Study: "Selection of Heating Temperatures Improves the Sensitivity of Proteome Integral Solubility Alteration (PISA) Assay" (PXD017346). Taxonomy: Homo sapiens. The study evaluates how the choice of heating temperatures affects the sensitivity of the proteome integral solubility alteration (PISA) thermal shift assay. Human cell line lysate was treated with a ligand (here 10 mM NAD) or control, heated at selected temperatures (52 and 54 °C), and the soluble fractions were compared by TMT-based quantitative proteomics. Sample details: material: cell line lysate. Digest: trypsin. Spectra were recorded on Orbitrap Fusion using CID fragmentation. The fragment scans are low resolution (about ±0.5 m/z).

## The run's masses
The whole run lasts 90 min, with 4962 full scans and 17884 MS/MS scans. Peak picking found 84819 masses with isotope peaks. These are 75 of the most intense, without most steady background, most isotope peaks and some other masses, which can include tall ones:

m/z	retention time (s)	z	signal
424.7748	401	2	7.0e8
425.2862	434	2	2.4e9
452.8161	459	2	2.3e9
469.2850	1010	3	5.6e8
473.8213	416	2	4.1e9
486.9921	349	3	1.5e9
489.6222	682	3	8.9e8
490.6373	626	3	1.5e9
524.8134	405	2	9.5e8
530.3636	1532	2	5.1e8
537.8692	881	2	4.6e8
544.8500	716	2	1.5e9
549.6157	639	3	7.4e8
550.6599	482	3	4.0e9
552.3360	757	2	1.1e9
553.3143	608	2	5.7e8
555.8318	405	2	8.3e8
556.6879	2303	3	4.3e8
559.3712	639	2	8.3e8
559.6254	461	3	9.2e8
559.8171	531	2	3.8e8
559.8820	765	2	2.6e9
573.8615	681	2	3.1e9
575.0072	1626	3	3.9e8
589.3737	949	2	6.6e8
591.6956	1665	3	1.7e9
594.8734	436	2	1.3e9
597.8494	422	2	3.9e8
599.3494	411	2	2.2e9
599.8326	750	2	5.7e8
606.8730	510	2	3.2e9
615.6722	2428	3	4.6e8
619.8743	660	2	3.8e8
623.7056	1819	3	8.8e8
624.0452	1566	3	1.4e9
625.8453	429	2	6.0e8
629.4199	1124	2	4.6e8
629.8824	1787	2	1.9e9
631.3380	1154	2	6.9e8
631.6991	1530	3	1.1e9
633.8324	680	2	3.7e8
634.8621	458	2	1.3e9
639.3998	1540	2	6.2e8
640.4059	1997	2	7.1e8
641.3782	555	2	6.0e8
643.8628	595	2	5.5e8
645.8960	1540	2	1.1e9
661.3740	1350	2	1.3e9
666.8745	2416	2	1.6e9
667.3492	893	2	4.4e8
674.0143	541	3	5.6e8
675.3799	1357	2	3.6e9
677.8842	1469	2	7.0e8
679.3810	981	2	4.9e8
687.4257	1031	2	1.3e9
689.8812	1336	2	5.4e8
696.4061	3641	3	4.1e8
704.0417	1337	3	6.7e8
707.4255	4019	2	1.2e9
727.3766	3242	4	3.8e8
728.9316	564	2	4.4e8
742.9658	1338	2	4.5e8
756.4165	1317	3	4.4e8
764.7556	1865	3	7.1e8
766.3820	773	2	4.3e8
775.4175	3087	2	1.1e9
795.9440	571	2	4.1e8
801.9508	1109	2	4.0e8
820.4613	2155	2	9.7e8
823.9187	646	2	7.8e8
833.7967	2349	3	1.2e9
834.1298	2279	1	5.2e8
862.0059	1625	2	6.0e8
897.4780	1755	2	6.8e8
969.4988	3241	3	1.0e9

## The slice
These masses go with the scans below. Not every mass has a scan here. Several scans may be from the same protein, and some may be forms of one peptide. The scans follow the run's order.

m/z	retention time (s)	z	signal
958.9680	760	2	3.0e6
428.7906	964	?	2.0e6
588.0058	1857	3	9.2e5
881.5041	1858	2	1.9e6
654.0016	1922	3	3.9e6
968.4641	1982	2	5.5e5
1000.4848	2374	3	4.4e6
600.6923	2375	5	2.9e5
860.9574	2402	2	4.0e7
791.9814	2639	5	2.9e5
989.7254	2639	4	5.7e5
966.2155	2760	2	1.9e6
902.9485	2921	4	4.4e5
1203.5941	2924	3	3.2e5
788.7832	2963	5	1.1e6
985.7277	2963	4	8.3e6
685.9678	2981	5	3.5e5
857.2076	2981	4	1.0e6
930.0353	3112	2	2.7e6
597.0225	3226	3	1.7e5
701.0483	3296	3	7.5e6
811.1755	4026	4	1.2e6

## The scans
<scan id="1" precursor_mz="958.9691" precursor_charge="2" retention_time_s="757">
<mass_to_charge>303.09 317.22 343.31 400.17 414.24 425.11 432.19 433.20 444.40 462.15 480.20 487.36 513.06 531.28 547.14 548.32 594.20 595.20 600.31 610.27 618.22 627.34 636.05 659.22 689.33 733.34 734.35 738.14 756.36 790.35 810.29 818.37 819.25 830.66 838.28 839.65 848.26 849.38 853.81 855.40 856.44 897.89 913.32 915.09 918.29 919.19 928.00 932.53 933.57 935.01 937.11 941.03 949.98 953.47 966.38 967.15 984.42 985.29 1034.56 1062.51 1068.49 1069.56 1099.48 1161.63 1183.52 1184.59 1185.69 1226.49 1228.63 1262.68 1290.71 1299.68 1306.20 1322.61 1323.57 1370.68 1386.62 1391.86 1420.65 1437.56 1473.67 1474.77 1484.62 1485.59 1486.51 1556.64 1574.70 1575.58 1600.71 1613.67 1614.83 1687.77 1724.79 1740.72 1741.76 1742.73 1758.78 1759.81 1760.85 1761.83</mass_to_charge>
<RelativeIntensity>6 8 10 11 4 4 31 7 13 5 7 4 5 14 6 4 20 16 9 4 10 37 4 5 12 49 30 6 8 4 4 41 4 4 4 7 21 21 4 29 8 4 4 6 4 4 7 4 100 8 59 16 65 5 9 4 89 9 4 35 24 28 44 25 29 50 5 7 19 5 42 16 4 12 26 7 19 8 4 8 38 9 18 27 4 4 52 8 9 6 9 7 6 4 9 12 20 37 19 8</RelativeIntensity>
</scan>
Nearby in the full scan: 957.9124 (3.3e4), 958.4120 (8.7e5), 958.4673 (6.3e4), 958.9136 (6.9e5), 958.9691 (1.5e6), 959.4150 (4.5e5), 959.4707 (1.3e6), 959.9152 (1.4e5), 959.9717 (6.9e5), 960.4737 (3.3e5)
Best hit: [TMT6plex]-LTSSAEDEVETTYSR
Estimated probability: 99%
Not ruled out: -
From: Probable helicase with zinc finger domain (HELZ, P42694)
Interpreted peaks:
933.57,b7
984.42,y8
949.98,precursor-18(2+)
1574.70,y14
1099.48,y9
1290.71,b10
818.37,b6
1473.67,y13
627.34,y5
1062.51,b8
855.40,y7
1161.63,b9
1228.63,y10
1386.62,y12
1299.68,y11
531.28,b3
444.40,b2
689.33,b5
1742.73,b14
343.31,b1
600.31,b4-18
985.29,y8 M+1
966.38,y8-18
756.36,y6
856.44,y7 M+1
1575.58,y14 M+1
1724.79,b14-18
1262.68,a10
1556.64,y14-18
425.11,y3
1034.56,a8
819.25,b6 M+1
610.27,y5-17

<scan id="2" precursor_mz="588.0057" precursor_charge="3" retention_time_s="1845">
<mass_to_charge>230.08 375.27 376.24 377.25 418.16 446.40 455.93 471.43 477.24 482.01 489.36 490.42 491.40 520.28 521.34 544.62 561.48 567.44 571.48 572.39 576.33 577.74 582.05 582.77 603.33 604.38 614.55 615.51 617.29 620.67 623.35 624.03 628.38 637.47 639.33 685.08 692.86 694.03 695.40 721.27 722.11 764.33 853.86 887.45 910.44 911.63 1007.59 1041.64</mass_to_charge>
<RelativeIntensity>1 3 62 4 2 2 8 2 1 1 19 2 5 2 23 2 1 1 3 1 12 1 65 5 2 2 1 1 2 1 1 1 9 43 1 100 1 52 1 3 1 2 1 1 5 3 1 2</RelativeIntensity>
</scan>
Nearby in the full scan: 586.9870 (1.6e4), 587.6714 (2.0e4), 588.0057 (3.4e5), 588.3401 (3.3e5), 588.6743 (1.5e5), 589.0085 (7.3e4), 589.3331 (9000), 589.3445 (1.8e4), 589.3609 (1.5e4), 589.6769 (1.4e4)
Best hit: [TMT6plex]-NPPTTIGMMTLK[TMT6plex]
Estimated probability: 99%
Not ruled out: -
From: Telomeric repeat-binding factor 2 (TERF2, Q15554)
Interpreted peaks:
685.08,b11-18(2+)
582.05,precursor-18(3+)
376.24,y1
694.03,b11(2+)
637.47,b10(2+)
521.34,b8(2+) or b3-17
489.36,y2
628.38,b10-18(2+)
455.93,b7(2+)
910.44,b7
377.25,y1 M+1
721.27,y4
911.63,b7 M+1
1041.64,b8
490.42,y2 M+1
722.11,y4 M+1

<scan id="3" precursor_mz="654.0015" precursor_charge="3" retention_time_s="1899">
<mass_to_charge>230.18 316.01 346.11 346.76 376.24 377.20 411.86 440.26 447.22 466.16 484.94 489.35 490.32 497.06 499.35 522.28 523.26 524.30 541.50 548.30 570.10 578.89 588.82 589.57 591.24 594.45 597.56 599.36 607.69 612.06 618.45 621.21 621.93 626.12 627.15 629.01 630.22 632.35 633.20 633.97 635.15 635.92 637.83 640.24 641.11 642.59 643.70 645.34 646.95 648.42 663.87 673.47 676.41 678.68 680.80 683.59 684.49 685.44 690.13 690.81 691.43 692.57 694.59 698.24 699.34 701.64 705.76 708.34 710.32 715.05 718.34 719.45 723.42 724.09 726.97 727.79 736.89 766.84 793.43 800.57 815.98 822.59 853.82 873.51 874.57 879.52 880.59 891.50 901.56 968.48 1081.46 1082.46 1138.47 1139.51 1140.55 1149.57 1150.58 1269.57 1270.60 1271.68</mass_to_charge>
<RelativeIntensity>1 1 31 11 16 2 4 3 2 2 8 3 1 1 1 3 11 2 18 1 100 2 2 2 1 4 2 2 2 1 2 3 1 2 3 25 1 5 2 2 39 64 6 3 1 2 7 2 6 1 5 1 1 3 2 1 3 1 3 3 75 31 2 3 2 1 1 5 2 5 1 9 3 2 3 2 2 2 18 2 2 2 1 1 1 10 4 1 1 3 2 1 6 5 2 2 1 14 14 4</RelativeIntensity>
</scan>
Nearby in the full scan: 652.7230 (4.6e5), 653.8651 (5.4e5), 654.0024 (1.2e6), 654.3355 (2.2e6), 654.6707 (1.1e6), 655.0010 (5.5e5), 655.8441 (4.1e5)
Best hit: [TMT6plex]-C[Carbamidomethyl]ASC[Carbamidomethyl]PYLGMPAFK[TMT6plex]
Estimated probability: 99%
Not ruled out: -
From: Anamorsin (CIAPIN1, Q6FI81)
Interpreted peaks:
570.10,b8(2+)
691.43,y4
635.15,b9(2+)
346.11,y4(2+)
692.57,y4 M+1
541.50,b7(2+)
376.24,y1
1269.57,b9
523.26,y2
879.52,y6
719.45,b11(2+)
484.94,b6(2+)
1138.47,b8
708.34,b4
1139.51,b8 M+1
411.86,y5(2+)
880.59,y6 M+1
594.45,y3
968.48,b6
440.26,y6(2+)
524.30,y2 M+1
1081.46,b7
710.32,b11-18(2+)
377.20,y1 M+1
1082.46,b7 M+1

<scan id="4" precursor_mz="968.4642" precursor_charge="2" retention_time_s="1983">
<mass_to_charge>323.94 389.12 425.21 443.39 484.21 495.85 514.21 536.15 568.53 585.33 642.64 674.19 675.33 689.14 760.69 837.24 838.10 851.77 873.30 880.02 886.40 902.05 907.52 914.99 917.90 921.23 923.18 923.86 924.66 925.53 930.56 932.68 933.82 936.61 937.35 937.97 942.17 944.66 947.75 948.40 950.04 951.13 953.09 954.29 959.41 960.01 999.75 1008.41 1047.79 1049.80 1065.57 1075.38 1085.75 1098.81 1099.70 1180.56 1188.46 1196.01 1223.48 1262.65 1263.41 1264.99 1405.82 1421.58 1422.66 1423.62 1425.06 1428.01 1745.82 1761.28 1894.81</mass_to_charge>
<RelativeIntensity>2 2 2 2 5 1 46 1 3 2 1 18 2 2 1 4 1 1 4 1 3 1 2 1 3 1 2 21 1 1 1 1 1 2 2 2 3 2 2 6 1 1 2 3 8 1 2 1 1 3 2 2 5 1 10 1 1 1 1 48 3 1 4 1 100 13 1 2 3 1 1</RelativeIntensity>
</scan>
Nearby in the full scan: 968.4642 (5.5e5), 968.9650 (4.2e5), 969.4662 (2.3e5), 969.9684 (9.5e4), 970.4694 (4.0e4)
Best hit: [TMT6plex]-EGILNDDIYC[Carbamidomethyl]PPETA
Estimated probability: 99%
Not ruled out: -
From: Moesin (MSN, P26038)
Interpreted peaks:
1422.66,b10
1262.65,b9
514.21,y5
674.19,y6
1423.62,b10 M+1
1099.70,b8
959.41,precursor-18(2+)
837.24,y7
1745.82,b13
675.33,y6 M+1
1065.57,y9
838.10,y7 M+1

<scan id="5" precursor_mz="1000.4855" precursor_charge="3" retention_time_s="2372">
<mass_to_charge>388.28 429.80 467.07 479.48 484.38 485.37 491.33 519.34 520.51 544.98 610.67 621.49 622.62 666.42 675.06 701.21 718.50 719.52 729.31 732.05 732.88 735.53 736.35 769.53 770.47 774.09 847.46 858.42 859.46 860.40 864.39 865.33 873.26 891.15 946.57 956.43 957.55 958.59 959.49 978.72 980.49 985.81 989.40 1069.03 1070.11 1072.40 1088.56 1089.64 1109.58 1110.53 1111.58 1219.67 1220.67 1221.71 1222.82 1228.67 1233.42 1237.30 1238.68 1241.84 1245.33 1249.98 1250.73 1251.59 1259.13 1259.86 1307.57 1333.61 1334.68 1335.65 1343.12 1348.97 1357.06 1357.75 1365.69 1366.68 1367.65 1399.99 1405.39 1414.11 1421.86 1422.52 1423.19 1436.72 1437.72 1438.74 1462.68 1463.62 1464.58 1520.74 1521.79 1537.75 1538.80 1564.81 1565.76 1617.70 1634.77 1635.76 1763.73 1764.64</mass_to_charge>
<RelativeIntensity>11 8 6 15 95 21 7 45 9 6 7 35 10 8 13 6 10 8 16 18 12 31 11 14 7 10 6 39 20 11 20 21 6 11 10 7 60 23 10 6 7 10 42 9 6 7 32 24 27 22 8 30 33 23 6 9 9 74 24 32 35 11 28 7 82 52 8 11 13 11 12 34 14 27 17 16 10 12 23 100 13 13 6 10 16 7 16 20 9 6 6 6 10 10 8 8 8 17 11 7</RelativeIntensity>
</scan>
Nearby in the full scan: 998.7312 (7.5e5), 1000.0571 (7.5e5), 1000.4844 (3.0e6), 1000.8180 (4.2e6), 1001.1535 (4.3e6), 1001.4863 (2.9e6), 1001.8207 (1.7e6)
Best hit: [TMT6plex]-SAMPIEVMMNETAQQNMENHPVIR
Estimated probability: 99%
Not ruled out: -
From: Cleavage stimulation factor subunit 1 (CSTF1, Q05048)
Interpreted peaks:
484.38,y4
957.55,b7
519.34,b3
858.42,b6
621.49,y5
1220.67,y10-17
1088.56,b8
735.53,y6
1219.67,b9
1109.58,y9
1089.64,b8 M+1
1221.71,y10-17 M+1
958.59,b7 M+1
1110.53,y9 M+1
485.37,y4 M+1
864.39,y7
859.46,b6 M+1
732.05,b11(2+)
1365.69,y11
1462.68,b11
729.31,b5
1366.68,y11 M+1
769.53,y13(2+)
736.35,y6 M+1
1333.61,b10
891.15,y15(2+)
388.28,b2
1436.72,y12
622.62,y5 M+1
520.51,b3 M+1
1634.77,b13
429.80,b6(2+)
1617.70,b13-17
491.33,a3
956.43,y16(2+)
1521.79,y13-17 M+1
1520.74,y13-17
847.46,y7-17
1537.75,y13

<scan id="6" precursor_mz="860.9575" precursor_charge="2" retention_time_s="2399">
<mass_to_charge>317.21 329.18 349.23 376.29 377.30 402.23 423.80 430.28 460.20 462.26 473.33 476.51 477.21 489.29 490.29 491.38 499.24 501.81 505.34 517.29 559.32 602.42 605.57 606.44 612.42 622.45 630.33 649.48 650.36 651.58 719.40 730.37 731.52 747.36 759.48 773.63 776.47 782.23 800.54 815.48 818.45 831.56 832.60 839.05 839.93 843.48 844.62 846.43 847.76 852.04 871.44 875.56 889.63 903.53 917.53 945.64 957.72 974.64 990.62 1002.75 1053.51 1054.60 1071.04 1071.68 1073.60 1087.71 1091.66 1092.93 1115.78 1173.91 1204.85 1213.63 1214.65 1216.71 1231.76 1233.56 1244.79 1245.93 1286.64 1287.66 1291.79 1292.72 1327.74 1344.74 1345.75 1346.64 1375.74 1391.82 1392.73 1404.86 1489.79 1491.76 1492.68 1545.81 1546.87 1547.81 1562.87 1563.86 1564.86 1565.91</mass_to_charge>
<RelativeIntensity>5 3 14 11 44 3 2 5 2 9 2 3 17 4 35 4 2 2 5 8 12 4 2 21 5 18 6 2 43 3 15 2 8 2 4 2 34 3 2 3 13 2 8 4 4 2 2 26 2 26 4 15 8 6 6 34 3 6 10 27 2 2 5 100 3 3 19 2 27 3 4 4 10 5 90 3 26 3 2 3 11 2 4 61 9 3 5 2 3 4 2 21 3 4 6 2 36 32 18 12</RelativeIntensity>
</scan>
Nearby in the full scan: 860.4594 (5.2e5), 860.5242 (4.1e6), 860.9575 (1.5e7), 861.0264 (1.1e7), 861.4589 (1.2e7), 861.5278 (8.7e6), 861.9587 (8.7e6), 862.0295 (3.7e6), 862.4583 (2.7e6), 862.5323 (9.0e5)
Best hit: [TMT6plex]-FIC[Carbamidomethyl]PVVGLEMNGR
Estimated probability: 99%
Not ruled out: -
From: Replication termination factor 2 (RTF2, Q9BY42)
Interpreted peaks:
1071.68,y10
1231.76,y11
1344.74,y12
377.30,b1
650.36,b3
490.29,b2
945.64,b6
776.47,y7
1115.78,b8
1002.75,b7
852.04,precursor-18(2+)
846.43,b5
1244.79,b9
606.44,y5
622.45,a3
477.21,y4
719.40,y6
875.56,y8
349.23,a1
1214.65,y11-17
1345.75,y12 M+1
1546.87,b12
1375.74,b10
759.48,y7-17
1327.74,y12-17
1213.63,y11-18
491.38,b2 M+1
1245.93,b9 M+1
1087.71,a8
329.18,y3-17
1489.79,b11
460.20,y4-17
1054.60,y10-17
1547.81,b12 M+1

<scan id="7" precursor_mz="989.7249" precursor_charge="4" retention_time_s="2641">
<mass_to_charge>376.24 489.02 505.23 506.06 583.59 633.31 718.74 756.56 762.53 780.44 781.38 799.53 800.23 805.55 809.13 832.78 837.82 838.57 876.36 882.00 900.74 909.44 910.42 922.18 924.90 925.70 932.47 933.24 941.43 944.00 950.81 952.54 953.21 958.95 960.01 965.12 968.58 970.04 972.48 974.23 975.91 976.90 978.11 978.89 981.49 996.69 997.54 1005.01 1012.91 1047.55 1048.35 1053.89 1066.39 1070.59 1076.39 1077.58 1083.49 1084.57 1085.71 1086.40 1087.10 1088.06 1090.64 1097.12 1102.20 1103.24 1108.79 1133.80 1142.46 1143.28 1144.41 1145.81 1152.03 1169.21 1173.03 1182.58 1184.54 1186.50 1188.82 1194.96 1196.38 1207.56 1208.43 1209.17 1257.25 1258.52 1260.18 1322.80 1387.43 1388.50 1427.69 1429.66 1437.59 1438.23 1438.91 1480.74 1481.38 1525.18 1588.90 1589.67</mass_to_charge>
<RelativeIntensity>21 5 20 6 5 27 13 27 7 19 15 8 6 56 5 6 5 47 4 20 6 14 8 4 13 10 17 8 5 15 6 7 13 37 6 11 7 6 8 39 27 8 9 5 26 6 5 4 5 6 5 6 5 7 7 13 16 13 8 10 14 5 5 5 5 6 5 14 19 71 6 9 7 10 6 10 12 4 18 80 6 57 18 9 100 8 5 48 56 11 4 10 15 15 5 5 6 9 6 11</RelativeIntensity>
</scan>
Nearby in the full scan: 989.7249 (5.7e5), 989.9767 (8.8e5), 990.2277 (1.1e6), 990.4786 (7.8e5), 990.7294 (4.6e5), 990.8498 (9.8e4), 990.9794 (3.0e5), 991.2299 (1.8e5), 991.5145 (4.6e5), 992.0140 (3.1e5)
Best hit: [TMT6plex]-LTEELQTVENGYHDNPTLEVMETSSEM[Oxidation]QEK[TMT6plex]
Estimated probability: 99%
Not ruled out: -
From: Podocalyxin (PODXL, O00592)
Interpreted peaks:
1257.25,y19(2+)
1207.56,b19(2+)
838.57,y19(3+)
633.31,y3
376.24,y1
505.23,y2
780.44,y4
1142.46,b18(2+)
1083.49,y7
1437.59,b23(2+)
944.00,y14(2+)
909.44,y5
1084.57,y7 M+1
1184.54,y8
1589.67,b12-17
1086.40,b17(2+)
978.11,b15-18(2+)
910.42,y5 M+1
506.06,y2 M+1
1480.74,b24(2+)

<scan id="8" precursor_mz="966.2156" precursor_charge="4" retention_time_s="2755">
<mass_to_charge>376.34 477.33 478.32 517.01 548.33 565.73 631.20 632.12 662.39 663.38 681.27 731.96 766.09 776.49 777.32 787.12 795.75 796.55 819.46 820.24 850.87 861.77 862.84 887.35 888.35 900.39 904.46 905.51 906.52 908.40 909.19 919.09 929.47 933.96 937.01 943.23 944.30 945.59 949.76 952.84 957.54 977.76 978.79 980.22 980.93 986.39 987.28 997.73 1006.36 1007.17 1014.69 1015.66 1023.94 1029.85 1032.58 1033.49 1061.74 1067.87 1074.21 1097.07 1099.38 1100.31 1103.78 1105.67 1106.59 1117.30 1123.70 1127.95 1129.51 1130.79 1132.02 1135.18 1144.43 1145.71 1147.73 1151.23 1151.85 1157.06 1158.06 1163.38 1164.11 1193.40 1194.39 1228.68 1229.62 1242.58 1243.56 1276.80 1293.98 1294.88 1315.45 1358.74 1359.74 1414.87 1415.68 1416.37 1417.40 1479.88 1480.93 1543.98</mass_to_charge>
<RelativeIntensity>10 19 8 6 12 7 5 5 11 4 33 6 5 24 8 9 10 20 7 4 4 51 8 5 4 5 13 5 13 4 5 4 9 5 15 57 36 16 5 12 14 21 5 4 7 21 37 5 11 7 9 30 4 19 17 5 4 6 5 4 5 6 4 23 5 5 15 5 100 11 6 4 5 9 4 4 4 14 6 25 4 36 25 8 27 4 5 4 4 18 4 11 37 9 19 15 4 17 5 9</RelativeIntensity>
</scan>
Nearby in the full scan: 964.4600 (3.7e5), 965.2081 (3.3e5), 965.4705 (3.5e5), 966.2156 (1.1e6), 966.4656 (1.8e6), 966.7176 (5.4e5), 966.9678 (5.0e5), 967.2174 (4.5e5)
Best hit: [TMT6plex]-GVVTEYHDMVTEMYSGPC[Carbamidomethyl]VAMEIQQNNATK[TMT6plex] picked at isotope +1
Estimated probability: 99%
Not ruled out: -
From: Nucleoside diphosphate kinase homolog 7 (NME7, Q9Y5B8)
Interpreted peaks:
943.23,b14(2+)
861.77,b13(2+)
1193.40,b19(2+)
681.27,b10(2+)
1015.66,b7
776.49,y5
977.76,b15-18(2+)
986.39,b15(2+)
477.33,y2
1032.58,y7
945.59,y15(2+)
904.46,y6
548.33,y3
662.39,y4
1358.74,b22(2+)
1130.79,b8
376.34,y1
1145.71,y8
1414.87,y23-18(2+) or b23(2+)
478.32,y2 M+1
777.32,y5 M+1
1228.68,b20(2+)
1243.56,b9-18
1033.49,y7 M+1
905.51,y6 M+1
663.38,y4 M+1

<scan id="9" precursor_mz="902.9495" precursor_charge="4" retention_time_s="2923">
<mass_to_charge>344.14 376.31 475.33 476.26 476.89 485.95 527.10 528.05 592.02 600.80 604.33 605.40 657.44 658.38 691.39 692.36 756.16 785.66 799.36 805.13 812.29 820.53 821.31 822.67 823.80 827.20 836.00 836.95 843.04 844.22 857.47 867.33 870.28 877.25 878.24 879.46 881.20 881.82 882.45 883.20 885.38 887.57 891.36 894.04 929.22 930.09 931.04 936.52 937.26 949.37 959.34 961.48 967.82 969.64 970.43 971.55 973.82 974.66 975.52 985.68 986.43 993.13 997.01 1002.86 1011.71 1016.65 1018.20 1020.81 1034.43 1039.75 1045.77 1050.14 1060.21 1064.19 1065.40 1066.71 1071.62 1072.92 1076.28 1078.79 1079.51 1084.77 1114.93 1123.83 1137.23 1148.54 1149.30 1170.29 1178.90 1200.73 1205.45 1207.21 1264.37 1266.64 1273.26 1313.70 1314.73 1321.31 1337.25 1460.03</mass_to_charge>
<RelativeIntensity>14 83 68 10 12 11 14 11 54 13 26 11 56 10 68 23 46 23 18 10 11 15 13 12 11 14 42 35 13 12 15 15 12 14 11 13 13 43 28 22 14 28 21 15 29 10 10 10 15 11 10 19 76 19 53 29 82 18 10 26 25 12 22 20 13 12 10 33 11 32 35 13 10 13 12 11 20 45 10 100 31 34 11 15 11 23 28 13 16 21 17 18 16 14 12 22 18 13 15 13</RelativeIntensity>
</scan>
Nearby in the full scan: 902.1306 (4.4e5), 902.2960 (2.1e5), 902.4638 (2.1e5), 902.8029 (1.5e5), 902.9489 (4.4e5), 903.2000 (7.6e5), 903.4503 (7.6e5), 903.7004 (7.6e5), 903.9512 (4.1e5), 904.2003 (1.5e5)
Best hit: [TMT6plex]-NPSEVTLTEIQQTEGLEEQGMENMSEVK[TMT6plex]
Estimated probability: 99%
Not ruled out: -
From: Very large A-kinase anchor protein (CRYBG3, Q68DQ2)
Interpreted peaks:
376.31,y1
691.39,y4
475.33,y2
657.44,b4
970.43,b7 or y15(2+)
756.16,b5 or y11(2+)
1084.77,y17(2+)
1020.81,y16(2+)
929.22,b15(2+)
985.68,b16(2+)
604.33,y3
692.36,y4 M+1
1148.54,y18(2+)
1313.70,b10
1200.73,b9
1071.62,b8
1207.21,b20(2+)
1314.73,b10 M+1
1178.90,b19(2+)
1337.25,b22(2+)
820.53,y12(2+)
857.47,b6
344.14,b1
1050.14,b17(2+)
605.40,y3 M+1
658.38,b4 M+1
936.52,y6
476.26,y2 M+1

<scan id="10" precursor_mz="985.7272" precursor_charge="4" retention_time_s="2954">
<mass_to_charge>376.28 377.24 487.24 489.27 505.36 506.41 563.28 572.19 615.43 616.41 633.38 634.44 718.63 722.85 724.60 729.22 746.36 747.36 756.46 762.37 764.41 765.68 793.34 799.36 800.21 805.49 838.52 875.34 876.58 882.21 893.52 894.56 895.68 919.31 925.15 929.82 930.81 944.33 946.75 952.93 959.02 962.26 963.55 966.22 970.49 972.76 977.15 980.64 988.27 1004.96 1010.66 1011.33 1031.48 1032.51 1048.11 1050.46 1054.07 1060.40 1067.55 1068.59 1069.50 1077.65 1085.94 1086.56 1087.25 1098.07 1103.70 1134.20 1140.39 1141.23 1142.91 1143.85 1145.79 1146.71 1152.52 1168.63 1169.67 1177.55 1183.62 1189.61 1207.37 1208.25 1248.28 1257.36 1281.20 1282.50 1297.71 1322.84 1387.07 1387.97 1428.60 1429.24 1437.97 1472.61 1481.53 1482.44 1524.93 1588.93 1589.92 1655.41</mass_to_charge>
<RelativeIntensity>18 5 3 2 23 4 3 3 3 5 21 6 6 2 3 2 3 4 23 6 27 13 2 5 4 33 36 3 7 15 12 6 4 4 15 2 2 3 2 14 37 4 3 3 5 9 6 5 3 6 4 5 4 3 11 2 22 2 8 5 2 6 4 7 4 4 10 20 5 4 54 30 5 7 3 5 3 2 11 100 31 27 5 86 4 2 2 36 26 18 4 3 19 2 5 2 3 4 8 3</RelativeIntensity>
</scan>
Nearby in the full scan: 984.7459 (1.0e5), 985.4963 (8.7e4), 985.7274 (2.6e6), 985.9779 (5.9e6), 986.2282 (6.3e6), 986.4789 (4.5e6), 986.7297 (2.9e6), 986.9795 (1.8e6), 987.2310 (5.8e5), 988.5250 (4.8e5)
Compared with scan 7, this peptide measures about 15.99 Da lighter. Shared peaks include scan 7's b18(2+), b19(2+), y1, y2 and y3. Moved by the same mass: scan 7's y4 to 764.41, y5 to 893.52, y7 to 1067.55, y8 to 1168.63.
Best hit: [TMT6plex]-LTEELQTVENGYHDNPTLEVMETSSEMQEK[TMT6plex]
Estimated probability: 99%
Not ruled out: -
From: Podocalyxin (PODXL, O00592)
Interpreted peaks:
1142.91,b18(2+)
1207.37,b19(2+)
764.41,y4
1387.07,b22(2+)
505.36,y2
633.38,y3
376.28,y1
893.52,y5
1589.92,b12-17
1067.55,y7
634.44,y3 M+1
894.56,y5 M+1
1068.59,y7 M+1
616.41,y3-17
1168.63,y8
377.24,y1 M+1
1428.60,y10
506.41,y2 M+1
1169.67,y8 M+1
615.43,y3-18
1297.71,y9

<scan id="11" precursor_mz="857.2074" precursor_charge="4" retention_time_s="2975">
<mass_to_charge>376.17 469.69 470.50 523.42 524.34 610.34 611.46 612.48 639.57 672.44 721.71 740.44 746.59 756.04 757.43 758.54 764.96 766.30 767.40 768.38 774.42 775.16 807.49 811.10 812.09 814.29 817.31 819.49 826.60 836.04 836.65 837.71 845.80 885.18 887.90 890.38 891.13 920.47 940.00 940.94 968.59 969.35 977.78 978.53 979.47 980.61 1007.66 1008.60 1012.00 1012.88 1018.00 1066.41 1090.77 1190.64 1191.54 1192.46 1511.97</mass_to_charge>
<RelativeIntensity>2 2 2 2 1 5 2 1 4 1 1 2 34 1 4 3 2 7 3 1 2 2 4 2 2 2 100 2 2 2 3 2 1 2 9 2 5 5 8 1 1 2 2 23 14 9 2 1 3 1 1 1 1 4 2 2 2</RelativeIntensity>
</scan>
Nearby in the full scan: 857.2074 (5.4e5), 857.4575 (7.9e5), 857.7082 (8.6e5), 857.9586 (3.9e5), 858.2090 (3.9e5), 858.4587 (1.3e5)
Best hit: [TMT6plex]-YMLEPDPDK[TMT6plex]RPDIYQVSYFSFK[TMT6plex]
Estimated probability: 99%
Not ruled out: -
From: AP2-associated protein kinase 1 (AAK1, Q2M2I8)
Interpreted peaks:
746.59,y14(3+)
978.53,b6
979.47,b6 M+1
887.90,y18(3+)
940.00,y13(2+)
766.30,b4
920.47,y5
610.34,y3
757.43,y4
1190.64,b8
639.57,b12(3+)
767.40,b4 M+1
1007.66,y6
1191.54,b8 M+1
611.46,y3 M+1
1008.60,y6 M+1

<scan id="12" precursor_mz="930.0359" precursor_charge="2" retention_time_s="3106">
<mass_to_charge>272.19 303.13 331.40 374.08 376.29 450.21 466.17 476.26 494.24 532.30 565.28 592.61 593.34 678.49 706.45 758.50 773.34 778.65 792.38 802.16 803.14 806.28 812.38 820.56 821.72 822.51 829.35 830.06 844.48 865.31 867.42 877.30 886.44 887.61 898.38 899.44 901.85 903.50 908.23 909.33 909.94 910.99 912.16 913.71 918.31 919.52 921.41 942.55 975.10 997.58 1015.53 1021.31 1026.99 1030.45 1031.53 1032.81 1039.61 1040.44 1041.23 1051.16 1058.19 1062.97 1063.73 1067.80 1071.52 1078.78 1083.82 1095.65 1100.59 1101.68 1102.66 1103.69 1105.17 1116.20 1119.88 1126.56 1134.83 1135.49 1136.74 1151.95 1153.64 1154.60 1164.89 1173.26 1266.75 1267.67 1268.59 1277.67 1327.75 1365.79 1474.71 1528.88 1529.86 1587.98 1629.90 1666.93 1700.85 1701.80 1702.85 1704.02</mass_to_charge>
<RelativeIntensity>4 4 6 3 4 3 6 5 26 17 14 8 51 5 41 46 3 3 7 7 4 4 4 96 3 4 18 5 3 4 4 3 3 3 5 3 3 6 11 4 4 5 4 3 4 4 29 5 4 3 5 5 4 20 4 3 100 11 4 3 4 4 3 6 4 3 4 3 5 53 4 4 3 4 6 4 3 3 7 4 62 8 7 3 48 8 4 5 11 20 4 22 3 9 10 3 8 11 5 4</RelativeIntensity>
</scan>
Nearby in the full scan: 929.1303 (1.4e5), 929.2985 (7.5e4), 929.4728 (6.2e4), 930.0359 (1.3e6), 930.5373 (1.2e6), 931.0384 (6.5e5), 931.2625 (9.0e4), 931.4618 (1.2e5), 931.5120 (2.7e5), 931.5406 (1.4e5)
Best hit: [TMT6plex]-TYVLNPLAPEFIPR
Estimated probability: 99%
Not ruled out: -
From: Probable helicase with zinc finger domain (HELZ, P42694)
Interpreted peaks:
1039.61,y9
820.56,b5
1153.64,y10
1101.68,b8
593.34,b3
1266.75,y11
758.50,y6
706.45,b4
494.24,b2
1528.88,y13
1365.79,y12
1030.45,b7
829.35,y7
532.30,y4
565.28,a3
1327.75,b10
1040.44,y9 M+1
1587.98,b12
1267.67,y11 M+1
1154.60,y10 M+1
678.49,a4
476.26,b2-18
942.55,y8
272.19,y2
1102.66,b8 M+1
1031.53,b7 M+1
1529.86,y13 M+1
821.72,b5 M+1
1666.93,b13-18

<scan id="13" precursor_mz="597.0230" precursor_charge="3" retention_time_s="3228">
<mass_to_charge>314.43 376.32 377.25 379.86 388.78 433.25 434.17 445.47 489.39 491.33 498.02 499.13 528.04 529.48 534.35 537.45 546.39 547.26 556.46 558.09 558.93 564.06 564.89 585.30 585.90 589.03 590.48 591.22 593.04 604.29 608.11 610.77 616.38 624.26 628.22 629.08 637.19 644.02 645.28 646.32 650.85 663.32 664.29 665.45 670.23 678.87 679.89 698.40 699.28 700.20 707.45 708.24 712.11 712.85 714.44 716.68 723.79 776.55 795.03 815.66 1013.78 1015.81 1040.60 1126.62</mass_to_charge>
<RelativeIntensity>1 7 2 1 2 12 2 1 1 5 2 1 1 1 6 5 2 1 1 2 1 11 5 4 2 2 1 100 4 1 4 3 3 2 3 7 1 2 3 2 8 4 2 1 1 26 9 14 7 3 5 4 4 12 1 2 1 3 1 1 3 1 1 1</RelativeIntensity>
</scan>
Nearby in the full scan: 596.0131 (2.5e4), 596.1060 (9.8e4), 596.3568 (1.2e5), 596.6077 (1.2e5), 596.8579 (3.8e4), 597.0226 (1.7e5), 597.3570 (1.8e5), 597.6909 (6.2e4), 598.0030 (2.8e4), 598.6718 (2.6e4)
Best hit: [TMT6plex]-IELIPSMLETGK[TMT6plex]
Estimated probability: 99%
Not ruled out: -
From: Very large A-kinase anchor protein (CRYBG3, Q68DQ2)
Interpreted peaks:
591.22,precursor-18(3+)
678.87,b10(2+)
698.40,b4
433.25,y2
564.06,b8(2+)
376.32,y1
699.28,b4 M+1
534.35,y3
707.45,b11(2+)
663.32,y4
585.30,b3
628.22,b9(2+)
645.28,y4-18
776.55,y5
434.17,y2 M+1
377.25,y1 M+1
546.39,y8(2+)
664.29,y4 M+1
1126.62,b8

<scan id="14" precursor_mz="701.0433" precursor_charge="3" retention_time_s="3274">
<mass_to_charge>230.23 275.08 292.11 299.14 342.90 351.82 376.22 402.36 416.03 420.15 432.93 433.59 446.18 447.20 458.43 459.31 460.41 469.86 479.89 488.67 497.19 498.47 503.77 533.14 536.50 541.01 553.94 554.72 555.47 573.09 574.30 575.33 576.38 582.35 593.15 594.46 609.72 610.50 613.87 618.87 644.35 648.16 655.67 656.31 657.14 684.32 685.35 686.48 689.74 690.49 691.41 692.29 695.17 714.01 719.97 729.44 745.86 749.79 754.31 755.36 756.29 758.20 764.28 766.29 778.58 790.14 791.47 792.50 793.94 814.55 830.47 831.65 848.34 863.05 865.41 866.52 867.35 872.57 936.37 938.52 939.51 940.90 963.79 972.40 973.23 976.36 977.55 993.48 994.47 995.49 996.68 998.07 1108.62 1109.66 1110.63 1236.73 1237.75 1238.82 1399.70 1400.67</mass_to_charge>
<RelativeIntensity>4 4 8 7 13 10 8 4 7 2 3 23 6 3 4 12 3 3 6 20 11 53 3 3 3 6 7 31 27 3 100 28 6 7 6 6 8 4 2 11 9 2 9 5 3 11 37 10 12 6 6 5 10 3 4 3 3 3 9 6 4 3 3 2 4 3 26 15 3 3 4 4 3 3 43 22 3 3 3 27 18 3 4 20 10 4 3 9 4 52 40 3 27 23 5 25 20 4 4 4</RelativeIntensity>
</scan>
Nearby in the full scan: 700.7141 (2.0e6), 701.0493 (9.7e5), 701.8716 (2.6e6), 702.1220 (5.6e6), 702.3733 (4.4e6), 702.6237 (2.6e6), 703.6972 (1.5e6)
Best hit: [TMT6plex]-EVWFFGLQYQDT[Dehydrated]K[TMT6plex]
Estimated probability: 75%
Not ruled out: [TMT6plex]-EVWFFGLQYQD[Dehydrated]TK[TMT6plex] - 10%
From: Moesin (MSN, P26038)
Interpreted peaks, assuming the first:
574.30,y3
498.47,b6(2+)
995.49,b6
865.41,y5
996.68,b6 M+1
685.35,y4-17
554.72,b7(2+)
575.33,y3 M+1
1108.62,b7
938.52,b5
791.47,b4
1236.73,b8
1109.66,b7 M+1
433.59,y5(2+)
866.52,y5 M+1
1237.75,b8 M+1
939.51,b5 M+1
792.50,b4 M+1
459.31,y2
618.87,b8(2+)
497.19,y6(2+)
684.32,y4-18
695.17,precursor-18(3+)
351.82,y4(2+)
686.48,y4-17 M+1
993.48,y6
644.35,b3
655.67,y9(2+)
376.22,y1
582.35,y8(2+)
553.94,y7(2+)
994.47,y6 M+1
458.43,b2
1399.70,b9
460.41,y2 M+1
729.44,y10(2+)

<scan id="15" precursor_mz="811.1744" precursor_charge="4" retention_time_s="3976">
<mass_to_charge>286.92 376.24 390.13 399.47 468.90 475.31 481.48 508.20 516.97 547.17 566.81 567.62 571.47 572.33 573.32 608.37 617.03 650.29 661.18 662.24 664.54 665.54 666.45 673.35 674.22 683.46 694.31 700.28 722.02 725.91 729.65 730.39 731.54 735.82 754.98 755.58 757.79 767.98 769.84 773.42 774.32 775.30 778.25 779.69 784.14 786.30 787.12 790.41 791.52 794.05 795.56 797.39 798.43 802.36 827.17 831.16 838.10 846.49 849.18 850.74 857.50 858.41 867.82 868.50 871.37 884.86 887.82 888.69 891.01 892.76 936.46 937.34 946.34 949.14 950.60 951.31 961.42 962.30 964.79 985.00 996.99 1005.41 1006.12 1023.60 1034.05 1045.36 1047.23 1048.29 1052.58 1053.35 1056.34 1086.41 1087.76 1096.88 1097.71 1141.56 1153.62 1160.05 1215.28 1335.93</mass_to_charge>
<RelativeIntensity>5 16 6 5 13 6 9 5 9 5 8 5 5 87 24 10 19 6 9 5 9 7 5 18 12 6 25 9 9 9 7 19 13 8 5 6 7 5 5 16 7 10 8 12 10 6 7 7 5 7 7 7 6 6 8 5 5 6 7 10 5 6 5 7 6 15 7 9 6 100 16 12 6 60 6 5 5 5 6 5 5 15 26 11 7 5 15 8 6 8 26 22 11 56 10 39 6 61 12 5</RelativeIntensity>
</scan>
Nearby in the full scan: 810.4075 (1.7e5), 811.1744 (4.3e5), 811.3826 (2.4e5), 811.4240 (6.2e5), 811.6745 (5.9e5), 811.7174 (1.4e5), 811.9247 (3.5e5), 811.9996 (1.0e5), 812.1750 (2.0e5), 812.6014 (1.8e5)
Best hit: [TMT6plex]-DTTFLESDC[Carbamidomethyl]DEQLLITVAFNQPVK[TMT6plex]
Estimated probability: 99%
Not ruled out: -
From: Thioredoxin-like protein 1 (TXNL1, O43396)
Interpreted peaks:
892.76,b13(2+)
572.33,y3
949.14,b14(2+)
1096.88,b17-18(2+)
1056.34,b16(2+)
694.31,b4
573.32,y3 M+1
617.03,y9(2+)
673.35,y10(2+)
376.24,y1
936.46,b6
1047.23,b16-18(2+)
1005.41,b15(2+) or b7-18
468.90,b6(2+)
1023.60,b7
850.74,y13(2+)
700.28,y4
481.48,y6(2+)
516.97,y7(2+)
1052.58,y16(2+)
1153.62,y18(2+)
475.31,y2
961.42,y6
547.17,b3

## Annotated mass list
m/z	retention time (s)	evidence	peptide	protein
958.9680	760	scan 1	[TMT6plex]-LTSSAEDEVETTYSR	HELZ
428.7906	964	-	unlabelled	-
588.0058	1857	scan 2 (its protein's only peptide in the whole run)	[TMT6plex]-NPPTTIGMMTLK[TMT6plex]	TERF2 (rests on one peptide)
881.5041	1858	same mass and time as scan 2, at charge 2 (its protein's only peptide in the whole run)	[TMT6plex]-NPPTTIGMMTLK[TMT6plex]	TERF2 (rests on one peptide)
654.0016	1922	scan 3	[TMT6plex]-C[Carbamidomethyl]ASC[Carbamidomethyl]PYLGMPAFK[TMT6plex]	CIAPIN1
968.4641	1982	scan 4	[TMT6plex]-EGILNDDIYC[Carbamidomethyl]PPETA	MSN
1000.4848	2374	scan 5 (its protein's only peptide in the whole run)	[TMT6plex]-SAMPIEVMMNETAQQNMENHPVIR	CSTF1 (rests on one peptide)
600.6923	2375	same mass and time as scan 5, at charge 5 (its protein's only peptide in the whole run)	[TMT6plex]-SAMPIEVMMNETAQQNMENHPVIR	CSTF1 (rests on one peptide)
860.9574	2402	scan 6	[TMT6plex]-FIC[Carbamidomethyl]PVVGLEMNGR	RTF2
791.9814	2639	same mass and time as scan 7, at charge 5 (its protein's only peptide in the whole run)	[TMT6plex]-LTEELQTVENGYHDNPTLEVMETSSEM[Oxidation]QEK[TMT6plex]	PODXL (rests on one peptide)
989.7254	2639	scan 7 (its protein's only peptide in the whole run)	[TMT6plex]-LTEELQTVENGYHDNPTLEVMETSSEM[Oxidation]QEK[TMT6plex]	PODXL (rests on one peptide)
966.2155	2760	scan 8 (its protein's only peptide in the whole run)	[TMT6plex]-GVVTEYHDMVTEMYSGPC[Carbamidomethyl]VAMEIQQNNATK[TMT6plex] picked at isotope +1	NME7 (rests on one peptide)
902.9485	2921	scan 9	[TMT6plex]-NPSEVTLTEIQQTEGLEEQGMENMSEVK[TMT6plex]	CRYBG3
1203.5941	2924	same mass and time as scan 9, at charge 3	[TMT6plex]-NPSEVTLTEIQQTEGLEEQGMENMSEVK[TMT6plex]	CRYBG3
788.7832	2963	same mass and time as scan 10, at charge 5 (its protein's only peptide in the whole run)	[TMT6plex]-LTEELQTVENGYHDNPTLEVMETSSEMQEK[TMT6plex]	PODXL (rests on one peptide)
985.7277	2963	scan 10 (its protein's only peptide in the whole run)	[TMT6plex]-LTEELQTVENGYHDNPTLEVMETSSEMQEK[TMT6plex]	PODXL (rests on one peptide)
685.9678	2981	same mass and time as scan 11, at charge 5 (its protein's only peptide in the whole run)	[TMT6plex]-YMLEPDPDK[TMT6plex]RPDIYQVSYFSFK[TMT6plex]	AAK1 (rests on one peptide)
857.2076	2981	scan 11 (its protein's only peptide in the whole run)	[TMT6plex]-YMLEPDPDK[TMT6plex]RPDIYQVSYFSFK[TMT6plex]	AAK1 (rests on one peptide)
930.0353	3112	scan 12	[TMT6plex]-TYVLNPLAPEFIPR	HELZ
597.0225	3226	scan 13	[TMT6plex]-IELIPSMLETGK[TMT6plex]	CRYBG3
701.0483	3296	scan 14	[TMT6plex]-EVWFFGLQYQDT[Dehydrated]K[TMT6plex] (site uncertain)	MSN
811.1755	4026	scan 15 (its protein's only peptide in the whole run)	[TMT6plex]-DTTFLESDC[Carbamidomethyl]DEQLLITVAFNQPVK[TMT6plex]	TXNL1 (rests on one peptide)

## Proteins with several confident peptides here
- Scans 1 and 12: 2 peptides of Probable helicase with zinc finger domain (HELZ, P42694). These scans cover residues 1097-1110 and 1561-1575 of its 1942 residues.
- Scans 4 and 14: 2 peptides of Moesin (MSN, P26038). These scans cover residues 41-53 and 108-122 of its 577 residues.
- Scans 9 and 13: 2 peptides of Very large A-kinase anchor protein (CRYBG3, Q68DQ2). These scans cover residues 1247-1274 and 1537-1548 of its 2970 residues.